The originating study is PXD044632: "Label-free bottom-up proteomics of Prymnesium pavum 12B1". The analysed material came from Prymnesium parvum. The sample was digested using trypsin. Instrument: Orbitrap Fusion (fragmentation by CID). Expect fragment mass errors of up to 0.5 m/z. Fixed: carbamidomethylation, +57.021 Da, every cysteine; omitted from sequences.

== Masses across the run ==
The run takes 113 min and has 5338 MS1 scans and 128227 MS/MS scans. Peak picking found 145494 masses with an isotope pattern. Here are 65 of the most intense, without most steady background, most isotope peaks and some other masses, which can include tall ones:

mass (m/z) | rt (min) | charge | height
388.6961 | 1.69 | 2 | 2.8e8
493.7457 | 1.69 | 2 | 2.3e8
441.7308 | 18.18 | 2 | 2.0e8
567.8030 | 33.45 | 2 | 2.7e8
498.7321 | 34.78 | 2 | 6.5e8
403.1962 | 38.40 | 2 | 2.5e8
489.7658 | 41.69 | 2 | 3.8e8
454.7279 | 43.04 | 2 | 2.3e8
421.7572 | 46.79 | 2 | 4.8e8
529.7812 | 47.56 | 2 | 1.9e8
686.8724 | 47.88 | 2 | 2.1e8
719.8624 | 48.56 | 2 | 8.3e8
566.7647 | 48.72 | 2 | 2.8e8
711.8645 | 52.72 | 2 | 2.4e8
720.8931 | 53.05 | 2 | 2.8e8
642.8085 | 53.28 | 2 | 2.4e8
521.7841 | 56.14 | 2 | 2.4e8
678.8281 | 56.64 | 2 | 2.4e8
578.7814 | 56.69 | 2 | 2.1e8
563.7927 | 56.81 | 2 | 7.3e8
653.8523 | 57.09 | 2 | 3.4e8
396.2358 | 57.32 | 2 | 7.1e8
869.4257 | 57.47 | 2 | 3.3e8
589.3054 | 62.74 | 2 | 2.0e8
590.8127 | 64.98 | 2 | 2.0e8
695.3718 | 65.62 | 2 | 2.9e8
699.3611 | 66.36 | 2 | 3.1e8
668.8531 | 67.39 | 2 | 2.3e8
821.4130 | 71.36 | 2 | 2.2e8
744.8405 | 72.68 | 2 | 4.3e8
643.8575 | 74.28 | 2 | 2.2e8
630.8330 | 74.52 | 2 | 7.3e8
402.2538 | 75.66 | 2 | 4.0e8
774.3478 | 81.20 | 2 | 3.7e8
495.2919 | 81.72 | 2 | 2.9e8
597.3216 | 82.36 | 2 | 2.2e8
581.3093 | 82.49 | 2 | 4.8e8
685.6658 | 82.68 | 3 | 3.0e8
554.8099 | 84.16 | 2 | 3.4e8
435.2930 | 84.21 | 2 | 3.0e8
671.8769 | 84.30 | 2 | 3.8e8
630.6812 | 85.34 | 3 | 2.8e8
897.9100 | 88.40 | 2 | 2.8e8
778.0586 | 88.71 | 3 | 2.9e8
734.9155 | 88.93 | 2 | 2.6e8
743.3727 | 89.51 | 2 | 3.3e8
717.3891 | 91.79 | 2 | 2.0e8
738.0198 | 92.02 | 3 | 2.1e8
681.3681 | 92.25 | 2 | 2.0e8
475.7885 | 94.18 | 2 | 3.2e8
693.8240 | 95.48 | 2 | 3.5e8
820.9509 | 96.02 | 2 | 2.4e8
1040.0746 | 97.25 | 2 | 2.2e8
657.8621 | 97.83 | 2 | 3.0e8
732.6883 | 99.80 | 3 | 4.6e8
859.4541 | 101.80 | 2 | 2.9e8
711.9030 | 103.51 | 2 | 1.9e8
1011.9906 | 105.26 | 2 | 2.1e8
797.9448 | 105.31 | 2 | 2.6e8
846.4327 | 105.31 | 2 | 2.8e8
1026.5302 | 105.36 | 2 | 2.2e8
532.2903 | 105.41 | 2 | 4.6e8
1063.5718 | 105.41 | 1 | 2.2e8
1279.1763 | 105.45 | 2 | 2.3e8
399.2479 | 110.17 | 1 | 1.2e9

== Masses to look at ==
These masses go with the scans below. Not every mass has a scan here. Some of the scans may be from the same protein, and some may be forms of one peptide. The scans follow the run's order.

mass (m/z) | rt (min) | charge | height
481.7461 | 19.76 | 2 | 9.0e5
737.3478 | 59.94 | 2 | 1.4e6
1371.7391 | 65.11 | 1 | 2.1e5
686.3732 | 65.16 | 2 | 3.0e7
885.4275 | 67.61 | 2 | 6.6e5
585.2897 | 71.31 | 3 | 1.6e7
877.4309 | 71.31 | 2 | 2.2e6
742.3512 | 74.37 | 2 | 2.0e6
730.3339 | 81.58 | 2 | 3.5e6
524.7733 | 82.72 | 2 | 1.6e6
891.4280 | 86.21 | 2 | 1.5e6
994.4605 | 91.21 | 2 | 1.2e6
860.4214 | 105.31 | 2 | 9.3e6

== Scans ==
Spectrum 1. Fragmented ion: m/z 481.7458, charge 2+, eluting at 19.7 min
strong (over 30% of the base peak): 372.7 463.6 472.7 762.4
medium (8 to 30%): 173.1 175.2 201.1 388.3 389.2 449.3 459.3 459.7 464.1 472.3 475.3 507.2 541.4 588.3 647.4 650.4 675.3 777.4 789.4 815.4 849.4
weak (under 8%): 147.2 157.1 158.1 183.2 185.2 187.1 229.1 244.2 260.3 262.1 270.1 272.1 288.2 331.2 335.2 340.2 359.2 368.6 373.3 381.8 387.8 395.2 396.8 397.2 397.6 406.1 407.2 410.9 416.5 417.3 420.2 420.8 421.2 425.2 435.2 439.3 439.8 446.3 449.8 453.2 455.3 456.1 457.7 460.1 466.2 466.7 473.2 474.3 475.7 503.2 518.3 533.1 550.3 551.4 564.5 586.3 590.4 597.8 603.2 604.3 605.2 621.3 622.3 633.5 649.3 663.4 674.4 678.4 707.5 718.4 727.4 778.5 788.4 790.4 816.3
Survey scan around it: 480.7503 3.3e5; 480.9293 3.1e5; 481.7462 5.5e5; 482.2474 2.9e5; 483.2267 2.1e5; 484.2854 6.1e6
Best hit: LSSSNDAIR
How sure: secure, 99%
Marked peaks: y1 +R = 175.2, y3 +AI = 359.2, y4 +D = 474.3, y5 +N = 588.3, y7 +SS = 762.4, y8 +S = 849.4, b2 +LS = 201.1, b6 = 604.3, b8 +AI = 788.4, y1-18 = 157.1, y1-17 = 158.1, y7-18^2 = 372.7, b2-18 = 183.2, b5-17 = 472.3, b6-18 = 586.3, a2 = 173.1, a3 = 260.3, a7 = 647.4, b7 or y6 = 675.3, precursor-18^2 = 472.7, b6+i = 605.2

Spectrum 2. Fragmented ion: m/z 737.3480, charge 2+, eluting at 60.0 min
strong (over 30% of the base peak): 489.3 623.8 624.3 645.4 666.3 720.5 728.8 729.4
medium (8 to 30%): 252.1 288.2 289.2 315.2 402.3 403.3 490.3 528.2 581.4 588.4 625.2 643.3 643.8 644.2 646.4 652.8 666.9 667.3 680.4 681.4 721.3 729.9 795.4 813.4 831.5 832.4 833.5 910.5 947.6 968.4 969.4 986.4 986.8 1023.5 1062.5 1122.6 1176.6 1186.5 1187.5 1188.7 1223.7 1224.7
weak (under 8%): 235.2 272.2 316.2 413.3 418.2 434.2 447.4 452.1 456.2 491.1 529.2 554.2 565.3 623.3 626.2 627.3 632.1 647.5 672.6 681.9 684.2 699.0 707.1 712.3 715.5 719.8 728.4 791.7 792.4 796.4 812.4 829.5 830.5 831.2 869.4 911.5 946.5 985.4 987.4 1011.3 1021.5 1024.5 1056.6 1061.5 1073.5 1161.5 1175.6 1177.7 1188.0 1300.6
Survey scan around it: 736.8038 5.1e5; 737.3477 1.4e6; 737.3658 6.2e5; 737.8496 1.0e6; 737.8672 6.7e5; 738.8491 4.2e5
Best hit: LGQNDDWGVSSPAK
How sure: secure, 99%
Marked peaks: y3 +PAK = 315.2, y4 +S = 402.3, y5 +S = 489.3, y6 +V = 588.4, y7 +G = 645.4, y8 +W = 831.5, y9 +D = 946.5, y10 +D = 1061.5, y11 +N = 1175.6, b4 = 413.3, b5 +D = 528.2, b6 +D = 643.3, b7 +W = 829.5, b9 +GV = 985.4, y7-18 = 627.3, b7-17 = 812.4, b8-17 = 869.4, b9-17 = 968.4, precursor-18^2 = 728.8, y5+i = 490.3

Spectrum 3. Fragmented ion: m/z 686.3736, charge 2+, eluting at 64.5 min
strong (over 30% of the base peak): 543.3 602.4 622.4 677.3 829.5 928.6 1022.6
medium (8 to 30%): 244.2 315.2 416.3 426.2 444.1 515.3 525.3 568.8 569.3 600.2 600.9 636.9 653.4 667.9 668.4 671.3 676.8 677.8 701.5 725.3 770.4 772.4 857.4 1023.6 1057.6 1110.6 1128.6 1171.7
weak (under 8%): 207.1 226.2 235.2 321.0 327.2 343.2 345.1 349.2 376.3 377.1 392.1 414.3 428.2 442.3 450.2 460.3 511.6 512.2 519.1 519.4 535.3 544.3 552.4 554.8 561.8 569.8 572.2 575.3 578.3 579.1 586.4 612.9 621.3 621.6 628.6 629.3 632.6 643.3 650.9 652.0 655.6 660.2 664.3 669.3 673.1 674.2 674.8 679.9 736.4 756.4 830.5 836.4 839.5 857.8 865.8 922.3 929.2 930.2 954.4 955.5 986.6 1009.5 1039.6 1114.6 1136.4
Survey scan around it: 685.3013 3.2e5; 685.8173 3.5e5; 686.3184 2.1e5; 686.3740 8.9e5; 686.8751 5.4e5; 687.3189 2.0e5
Best hit: VTGGEVGAVSSLAPK
How sure: secure, 99%
Marked peaks: y2 +PK = 244.2, y5 +SLA = 515.3, y6 +S = 602.4, y7 +V = 701.5, y8 +A = 772.4, y9 +G = 829.5, y10 +V = 928.6, y12 +GE = 1114.6, y13 +G = 1171.7, y14^2 +T = 636.9, b5 = 444.1, b6 +V = 543.3, b7 +G = 600.2, b8 +A = 671.3, b9 +V = 770.4, b10 +S = 857.4, b13 +SLA = 1128.6, y2-18 = 226.2, b5-18 = 426.2, b6-18 = 525.3, b8-18 = 653.4, b10-18 = 839.5, b13-18 = 1110.6, a5 = 416.3, a8 = 643.3, y3 or b4 = 315.2, y11 or b12 = 1057.6, precursor-18^2 = 677.3, b6+i = 544.3, y9+i = 830.5

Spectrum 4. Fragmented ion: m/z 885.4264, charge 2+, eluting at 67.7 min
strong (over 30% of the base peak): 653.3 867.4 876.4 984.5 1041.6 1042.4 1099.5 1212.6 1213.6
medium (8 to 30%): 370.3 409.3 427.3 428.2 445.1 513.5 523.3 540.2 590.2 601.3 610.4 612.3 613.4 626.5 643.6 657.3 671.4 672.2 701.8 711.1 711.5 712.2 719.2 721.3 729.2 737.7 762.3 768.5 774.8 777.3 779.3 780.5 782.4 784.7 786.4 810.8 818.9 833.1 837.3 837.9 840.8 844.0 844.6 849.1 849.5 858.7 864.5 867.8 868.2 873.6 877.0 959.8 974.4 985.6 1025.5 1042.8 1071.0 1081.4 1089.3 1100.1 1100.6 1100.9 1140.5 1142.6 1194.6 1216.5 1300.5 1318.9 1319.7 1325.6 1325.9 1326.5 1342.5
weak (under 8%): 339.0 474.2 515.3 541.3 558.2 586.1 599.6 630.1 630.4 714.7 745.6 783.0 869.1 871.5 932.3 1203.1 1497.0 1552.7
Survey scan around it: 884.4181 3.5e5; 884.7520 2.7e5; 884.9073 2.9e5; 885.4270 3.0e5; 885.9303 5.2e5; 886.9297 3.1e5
Best hit: GSGGGELIDTTATSAAYAK
How sure: secure, 99%
Marked peaks: y5 = 523.3, y6 +S = 610.4, y7 +T = 711.5, y8 +A = 782.4, y10 +TT = 984.5, y11 +D = 1099.5, y12 +I = 1212.6, y13 +L = 1325.6, b6 = 445.1, b7 +L = 558.2, b8 +I = 671.4, b9 +D = 786.4, b17 = 1552.7, y12-18 = 1194.6, b7-18 = 540.2, b8-18 = 653.3, b13-18 = 1142.6, precursor-18^2 = 876.4, b7-18+i = 541.3, y10+i = 985.6, y12+i = 1213.6

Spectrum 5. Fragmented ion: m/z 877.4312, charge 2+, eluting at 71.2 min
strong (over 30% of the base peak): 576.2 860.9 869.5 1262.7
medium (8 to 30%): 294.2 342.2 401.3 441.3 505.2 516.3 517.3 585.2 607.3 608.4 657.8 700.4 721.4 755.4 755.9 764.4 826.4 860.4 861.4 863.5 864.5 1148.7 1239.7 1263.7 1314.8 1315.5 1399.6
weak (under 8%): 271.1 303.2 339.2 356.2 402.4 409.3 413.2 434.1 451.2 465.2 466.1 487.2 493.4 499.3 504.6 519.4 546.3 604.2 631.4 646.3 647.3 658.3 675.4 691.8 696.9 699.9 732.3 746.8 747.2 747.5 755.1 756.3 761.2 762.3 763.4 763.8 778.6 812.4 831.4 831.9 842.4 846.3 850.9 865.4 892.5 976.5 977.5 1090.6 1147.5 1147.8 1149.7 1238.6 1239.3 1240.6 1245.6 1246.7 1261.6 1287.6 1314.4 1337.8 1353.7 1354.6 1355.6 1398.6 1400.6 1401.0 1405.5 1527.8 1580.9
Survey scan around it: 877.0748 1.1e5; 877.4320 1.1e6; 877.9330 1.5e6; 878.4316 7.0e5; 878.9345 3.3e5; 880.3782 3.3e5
Best hit: NIQHNGNITMDDIIR
How sure: secure, 99%
Marked peaks: y3 +IIR = 401.3, y4 +D = 516.3, y7 +TMD = 863.5, y8 +I = 976.5, y9 +N = 1090.6, y10 +G = 1147.5, y11 +N = 1261.6, y12 +H = 1398.6, y13^2 +Q = 764.4, b3 +NIQ = 356.2, b4 +H = 493.4, b5 +N = 607.3, b7 +GN = 778.6, b11 = 1238.6, b12 +D = 1353.7, y2-17 = 271.1, y4-17 = 499.3, b3-17 = 339.2, b6-18 = 646.3, b6-17 = 647.3, a4 = 465.2

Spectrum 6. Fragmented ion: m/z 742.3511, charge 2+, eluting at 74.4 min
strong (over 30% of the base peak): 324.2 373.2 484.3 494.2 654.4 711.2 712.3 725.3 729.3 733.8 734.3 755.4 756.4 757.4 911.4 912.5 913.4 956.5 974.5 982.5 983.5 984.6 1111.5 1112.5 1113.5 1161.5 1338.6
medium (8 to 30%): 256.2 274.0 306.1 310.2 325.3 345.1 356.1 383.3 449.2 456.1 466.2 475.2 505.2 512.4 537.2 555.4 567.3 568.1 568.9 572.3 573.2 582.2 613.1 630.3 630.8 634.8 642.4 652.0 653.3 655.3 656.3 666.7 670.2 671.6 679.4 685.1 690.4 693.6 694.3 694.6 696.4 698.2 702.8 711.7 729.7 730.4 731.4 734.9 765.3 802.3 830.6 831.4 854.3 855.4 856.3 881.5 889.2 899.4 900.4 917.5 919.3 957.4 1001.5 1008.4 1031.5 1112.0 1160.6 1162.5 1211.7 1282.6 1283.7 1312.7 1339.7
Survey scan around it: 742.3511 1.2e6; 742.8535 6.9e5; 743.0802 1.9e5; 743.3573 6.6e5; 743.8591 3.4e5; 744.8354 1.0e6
Best hit: unknown

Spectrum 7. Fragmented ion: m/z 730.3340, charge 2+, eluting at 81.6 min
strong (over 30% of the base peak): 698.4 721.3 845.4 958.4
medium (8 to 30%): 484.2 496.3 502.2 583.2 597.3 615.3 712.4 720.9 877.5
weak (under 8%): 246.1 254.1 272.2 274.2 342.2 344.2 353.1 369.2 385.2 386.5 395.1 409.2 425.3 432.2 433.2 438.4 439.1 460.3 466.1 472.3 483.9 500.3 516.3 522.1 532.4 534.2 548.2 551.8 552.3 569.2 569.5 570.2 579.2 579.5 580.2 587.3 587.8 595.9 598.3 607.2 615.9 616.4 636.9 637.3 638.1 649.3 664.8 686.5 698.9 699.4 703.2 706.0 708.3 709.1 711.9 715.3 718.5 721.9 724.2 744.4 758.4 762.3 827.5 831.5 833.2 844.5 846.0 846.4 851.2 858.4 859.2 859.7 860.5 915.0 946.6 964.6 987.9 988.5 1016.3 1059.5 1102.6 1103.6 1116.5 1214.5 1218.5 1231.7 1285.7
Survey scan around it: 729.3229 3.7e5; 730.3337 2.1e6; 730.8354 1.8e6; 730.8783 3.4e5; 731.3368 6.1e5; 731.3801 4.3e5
Best hit: LDDGTIFDSSYAR
How sure: secure, 99%
Marked peaks: y2 +AR = 246.1, y3 +Y = 409.2, y4 +S = 496.3, y5 +S = 583.2, y6 +D = 698.4, y7 +F = 845.4, y8 +I = 958.4, y9 +T = 1059.5, y10 +G = 1116.5, y11 +D = 1231.7, b3 +LDD = 344.2, b5 +GT = 502.2, b6 +I = 615.3, b7 +F = 762.3, b8 +D = 877.5, b9 +S = 964.6, y7-18 = 827.5, b5-18 = 484.2, b6-18 = 597.3, b7-18 = 744.4, a6 = 587.3, precursor-18^2 = 721.3, b6-18+i = 598.3

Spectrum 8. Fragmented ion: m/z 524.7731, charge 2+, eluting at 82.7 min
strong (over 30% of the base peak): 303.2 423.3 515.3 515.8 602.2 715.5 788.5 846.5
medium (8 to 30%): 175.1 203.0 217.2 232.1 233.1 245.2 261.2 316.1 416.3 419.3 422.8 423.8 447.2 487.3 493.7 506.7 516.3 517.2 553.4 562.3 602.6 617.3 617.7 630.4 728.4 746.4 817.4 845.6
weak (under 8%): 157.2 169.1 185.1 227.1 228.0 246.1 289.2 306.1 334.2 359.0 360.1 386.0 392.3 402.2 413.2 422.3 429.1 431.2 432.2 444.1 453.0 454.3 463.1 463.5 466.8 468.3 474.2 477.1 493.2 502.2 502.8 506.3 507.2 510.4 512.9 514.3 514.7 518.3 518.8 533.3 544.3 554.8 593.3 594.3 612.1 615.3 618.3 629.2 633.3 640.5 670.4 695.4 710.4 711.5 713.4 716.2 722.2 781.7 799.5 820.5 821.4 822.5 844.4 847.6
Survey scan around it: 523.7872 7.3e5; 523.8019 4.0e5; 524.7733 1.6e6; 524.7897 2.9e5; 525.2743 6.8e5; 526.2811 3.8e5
Best hit: TTMLDALAGR
How sure: secure, 99%
Marked peaks: y2 +GR = 232.1, y3 +A = 303.2, y4 +L = 416.3, y5 +A = 487.3, y6 +D = 602.2, y7 +L = 715.5, y8 +M = 846.5, y8^2 = 423.8, b2 +TT = 203.0, b3 +M = 334.2, b4 +L = 447.2, b5 +D = 562.3, b6 +A = 633.3, b7 +L = 746.4, b8 +A = 817.4, y1-18 = 157.2, b2-18 = 185.1, b3-18 = 316.1, b4-18 = 429.1, b5-18 = 544.3, b6-18 = 615.3, b7-18 = 728.4, b8-18 = 799.5, a3 = 306.1, a4 = 419.3, y1 or a2 = 175.1, precursor-18^2 = 515.8, y8+i = 847.6

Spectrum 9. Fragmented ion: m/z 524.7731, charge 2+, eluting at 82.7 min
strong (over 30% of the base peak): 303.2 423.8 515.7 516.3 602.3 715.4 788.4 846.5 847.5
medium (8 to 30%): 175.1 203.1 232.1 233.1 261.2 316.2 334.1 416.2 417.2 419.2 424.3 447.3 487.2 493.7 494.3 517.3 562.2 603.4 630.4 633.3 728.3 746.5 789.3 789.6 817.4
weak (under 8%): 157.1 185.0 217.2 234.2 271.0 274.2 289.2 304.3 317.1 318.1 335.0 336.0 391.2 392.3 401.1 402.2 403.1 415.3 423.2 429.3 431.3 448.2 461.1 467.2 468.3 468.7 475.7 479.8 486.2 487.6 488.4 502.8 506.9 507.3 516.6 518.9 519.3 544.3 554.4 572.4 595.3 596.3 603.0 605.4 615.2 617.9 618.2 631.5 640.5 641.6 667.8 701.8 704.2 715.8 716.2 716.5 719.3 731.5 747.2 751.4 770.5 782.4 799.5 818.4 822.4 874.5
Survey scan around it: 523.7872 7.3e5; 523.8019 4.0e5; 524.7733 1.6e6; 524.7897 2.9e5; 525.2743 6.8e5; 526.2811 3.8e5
The same precursor as scan 8 and at about the same time. Shared peaks include scan 8's y2, y3, y4, y5, y6, y7, y8 and y8^2.
Best hit: TTMLDALAGR
How sure: secure, 99%
Marked peaks: y2 +GR = 232.1, y3 +A = 303.2, y4 +L = 416.2, y5 +A = 487.2, y6 +D = 602.3, y7 +L = 715.4, y8 +M = 846.5, y8^2 = 423.8, b2 +TT = 203.1, b3 +M = 334.1, b4 +L = 447.3, b5 +D = 562.2, b6 +A = 633.3, b7 +L = 746.5, b8 +A = 817.4, y1-18 = 157.1, b2-18 = 185.0, b3-18 = 316.2, b4-18 = 429.3, b5-18 = 544.3, b6-18 = 615.2, b7-18 = 728.3, b8-18 = 799.5, a4 = 419.2, y1 or a2 = 175.1, precursor-18^2 = 515.7, y4+i = 417.2, b4+i = 448.2, b8+i = 818.4, y8+i = 847.5

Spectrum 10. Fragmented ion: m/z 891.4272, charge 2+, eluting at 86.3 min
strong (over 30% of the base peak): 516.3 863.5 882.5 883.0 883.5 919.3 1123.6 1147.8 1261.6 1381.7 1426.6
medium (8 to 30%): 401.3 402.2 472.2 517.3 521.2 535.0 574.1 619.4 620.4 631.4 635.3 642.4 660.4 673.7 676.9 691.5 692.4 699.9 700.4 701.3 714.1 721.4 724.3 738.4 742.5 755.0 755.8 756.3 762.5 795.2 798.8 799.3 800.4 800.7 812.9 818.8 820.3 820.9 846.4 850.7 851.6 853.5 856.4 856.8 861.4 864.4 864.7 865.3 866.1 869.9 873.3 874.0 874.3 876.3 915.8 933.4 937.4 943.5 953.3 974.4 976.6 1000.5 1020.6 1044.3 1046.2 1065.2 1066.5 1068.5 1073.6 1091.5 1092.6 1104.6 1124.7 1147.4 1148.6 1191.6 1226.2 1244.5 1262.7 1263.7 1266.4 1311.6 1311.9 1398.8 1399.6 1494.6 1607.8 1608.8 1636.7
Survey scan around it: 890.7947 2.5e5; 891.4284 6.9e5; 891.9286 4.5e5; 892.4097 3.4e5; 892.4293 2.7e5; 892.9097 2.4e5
Against scan 5, the neutral mass is about 27.99 Da heavier. Recurring here: that scan's y3, y4, y7, y8, y10, y11 and y12. Shifted by that mass: scan 5's b4 to 521.2, b5 to 635.3, b12 to 1381.7.
Best hit: [Formyl]-NIQHNGNITMDDIIR
How sure: probable, 85%
Marked peaks: y3 +IIR = 401.3, y4 +D = 516.3, y6 +MD = 762.5, y7 +T = 863.5, y8 +I = 976.6, y10 +GN = 1147.8, y11 +N = 1261.6, y12 +H = 1398.8, y12^2 = 699.9, b4 = 521.2, b5 +N = 635.3, b8 +GNI = 919.3, b12 = 1381.7, b13 +I = 1494.6, b14 +I = 1607.8, y7-17 = 846.4, y5 or y11^2 = 631.4, precursor-18^2 = 882.5, y4+i = 517.3, y7+i = 864.4, y10+i = 1148.6, y11+i = 1262.7, y12+i = 1399.6, b14+i = 1608.8

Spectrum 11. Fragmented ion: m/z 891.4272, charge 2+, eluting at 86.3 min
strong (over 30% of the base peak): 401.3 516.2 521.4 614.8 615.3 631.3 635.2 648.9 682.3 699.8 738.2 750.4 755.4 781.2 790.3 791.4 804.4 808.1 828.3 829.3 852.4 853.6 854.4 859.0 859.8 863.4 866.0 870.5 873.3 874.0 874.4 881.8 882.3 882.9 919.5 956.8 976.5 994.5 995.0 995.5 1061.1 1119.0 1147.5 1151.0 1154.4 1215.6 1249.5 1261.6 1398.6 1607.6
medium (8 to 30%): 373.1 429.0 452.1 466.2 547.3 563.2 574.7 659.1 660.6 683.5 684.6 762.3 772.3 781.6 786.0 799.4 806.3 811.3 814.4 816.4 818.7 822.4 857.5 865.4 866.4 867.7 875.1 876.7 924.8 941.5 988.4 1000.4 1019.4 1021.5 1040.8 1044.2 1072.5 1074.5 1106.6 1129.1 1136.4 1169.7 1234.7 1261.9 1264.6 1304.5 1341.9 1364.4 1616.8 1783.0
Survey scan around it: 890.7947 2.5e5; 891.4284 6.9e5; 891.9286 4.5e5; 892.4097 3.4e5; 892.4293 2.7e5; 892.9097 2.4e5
The same precursor as scan 10 and at about the same time. The peaks in common include scan 10's y4, y6, y7, y8, y10, y11, y12 and y12^2.
Best hit: [Formyl]-NIQHNGNITMDDIIR
How sure: favoured, 80%
Marked peaks: y3 +IIR = 401.3, y4 +D = 516.2, y5 +D = 631.3, y6 +M = 762.3, y7 +T = 863.4, y8 +I = 976.5, y10 +GN = 1147.5, y11 +N = 1261.6, y12 +H = 1398.6, y12^2 = 699.8, b5 = 635.2, b7 +GN = 806.3, b8 +I = 919.5, b14 = 1607.6, b14^2 = 804.4, y9-18 = 1072.5, precursor-18^2 = 882.3

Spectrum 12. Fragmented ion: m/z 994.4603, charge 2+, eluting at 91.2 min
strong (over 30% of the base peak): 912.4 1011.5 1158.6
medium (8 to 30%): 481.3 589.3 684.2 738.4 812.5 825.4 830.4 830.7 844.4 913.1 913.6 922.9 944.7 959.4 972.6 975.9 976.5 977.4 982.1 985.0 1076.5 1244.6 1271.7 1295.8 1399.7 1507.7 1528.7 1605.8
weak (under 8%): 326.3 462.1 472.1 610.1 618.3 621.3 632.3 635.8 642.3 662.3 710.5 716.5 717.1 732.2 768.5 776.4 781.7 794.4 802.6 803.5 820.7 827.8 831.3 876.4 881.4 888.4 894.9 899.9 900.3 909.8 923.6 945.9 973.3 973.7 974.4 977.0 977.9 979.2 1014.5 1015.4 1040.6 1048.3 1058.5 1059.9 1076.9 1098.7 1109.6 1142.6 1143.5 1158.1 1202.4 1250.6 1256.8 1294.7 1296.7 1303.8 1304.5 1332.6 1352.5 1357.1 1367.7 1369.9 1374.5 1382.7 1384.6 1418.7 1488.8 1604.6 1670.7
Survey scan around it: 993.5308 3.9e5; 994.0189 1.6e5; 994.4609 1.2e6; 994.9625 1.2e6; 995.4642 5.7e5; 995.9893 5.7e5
Best hit: TSDGVEQLFVSSGAEYGGGK
How sure: secure, 99%
Marked peaks: y5 = 481.3, y8 +GAE = 738.4, y9 +S = 825.4, y10 +S = 912.4, y11 +V = 1011.5, y12 +F = 1158.6, y13 +L = 1271.7, y14 +Q = 1399.7, y15 +E = 1528.7, b6 = 589.3, b8 +QL = 830.4, b10 +FV = 1076.5, b12 +SS = 1250.6, b15 +GAE = 1507.7, y14-17 = 1382.7, b8-18 = 812.5, b9-18 = 959.4, b10-18 = 1058.5

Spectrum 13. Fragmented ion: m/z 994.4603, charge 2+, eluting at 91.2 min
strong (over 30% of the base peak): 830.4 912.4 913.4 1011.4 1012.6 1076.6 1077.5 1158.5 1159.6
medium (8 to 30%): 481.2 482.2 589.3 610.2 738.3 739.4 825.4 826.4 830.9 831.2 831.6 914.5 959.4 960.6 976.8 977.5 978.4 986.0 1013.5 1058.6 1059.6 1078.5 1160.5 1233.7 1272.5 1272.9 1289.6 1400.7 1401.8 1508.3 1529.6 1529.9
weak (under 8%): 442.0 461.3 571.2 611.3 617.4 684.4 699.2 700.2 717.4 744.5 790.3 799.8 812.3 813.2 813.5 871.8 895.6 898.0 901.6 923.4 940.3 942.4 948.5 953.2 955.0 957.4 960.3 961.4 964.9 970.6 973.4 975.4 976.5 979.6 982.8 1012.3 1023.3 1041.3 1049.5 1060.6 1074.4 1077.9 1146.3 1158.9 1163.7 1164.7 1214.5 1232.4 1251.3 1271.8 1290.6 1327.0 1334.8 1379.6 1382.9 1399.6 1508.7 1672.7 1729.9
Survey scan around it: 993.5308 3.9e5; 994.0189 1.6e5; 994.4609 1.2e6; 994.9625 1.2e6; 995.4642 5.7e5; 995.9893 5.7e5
The same precursor as scan 12 and at about the same time. The peaks in common include scan 12's b10, y5, y8, y9, y10, y11, y12 and y14.
Best hit: TSDGVEQLFVSSGAEYGGGK
How sure: probable, 90%
Marked peaks: y5 = 481.2, y6 +E = 610.2, y8 +GA = 738.3, y9 +S = 825.4, y10 +S = 912.4, y11 +V = 1011.4, y12 +F = 1158.5, y14 +QL = 1399.6, b6 = 589.3, b7 +Q = 717.4, b8 +L = 830.4, b9 +F = 977.5, b10 +V = 1076.6, b6-18 = 571.2, b7-18 = 699.2, b7-17 = 700.2, b8-18 = 812.3, b9-18 = 959.4, b10-18 = 1058.6, b13-18 = 1289.6, y6+i = 611.3, y11+i = 1012.3

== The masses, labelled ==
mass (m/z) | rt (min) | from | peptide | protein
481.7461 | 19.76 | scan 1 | LSSSNDAIR | Kinase (A0AB34K0I0)
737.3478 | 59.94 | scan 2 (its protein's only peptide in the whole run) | LGQNDDWGVSSPAK | Uncharacterized protein (A0AB34KC04) (rests on one peptide)
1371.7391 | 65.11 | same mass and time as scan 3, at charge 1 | VTGGEVGAVSSLAPK | 60S ribosomal protein L12 (A0AB34IRQ7)
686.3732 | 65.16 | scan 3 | VTGGEVGAVSSLAPK | 60S ribosomal protein L12 (A0AB34IRQ7)
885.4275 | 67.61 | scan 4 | GSGGGELIDTTATSAAYAK | Uncharacterized protein (A0AB34J1D2)
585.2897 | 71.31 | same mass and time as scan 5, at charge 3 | NIQHNGNITMDDIIR | 60S ribosomal protein L12 (A0AB34IRQ7)
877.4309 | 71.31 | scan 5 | NIQHNGNITMDDIIR | 60S ribosomal protein L12 (A0AB34IRQ7)
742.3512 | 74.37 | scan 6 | unassigned | -
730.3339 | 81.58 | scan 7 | LDDGTIFDSSYAR | peptidylprolyl isomerase (A0AB34JH55)
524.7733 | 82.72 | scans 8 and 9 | TTMLDALAGR | ABC transporter domain-containing protein (A0AB34ITA8)
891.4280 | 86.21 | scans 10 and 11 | [Formyl]-NIQHNGNITMDDIIR | 60S ribosomal protein L12 (A0AB34IRQ7)
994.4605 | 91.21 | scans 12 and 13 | TSDGVEQLFVSSGAEYGGGK | glucose-6-phosphate 1-epimerase (A0AB34JSC0)
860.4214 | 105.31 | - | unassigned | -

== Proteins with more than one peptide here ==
- Scans 3, 5 and 10: 2 peptides of 60S ribosomal protein L12 (AB1Y20_010517, A0AB34IRQ7). These scans cover residues 17-31 and 97-111 of its 166 residues. Scan 11 may belong here too.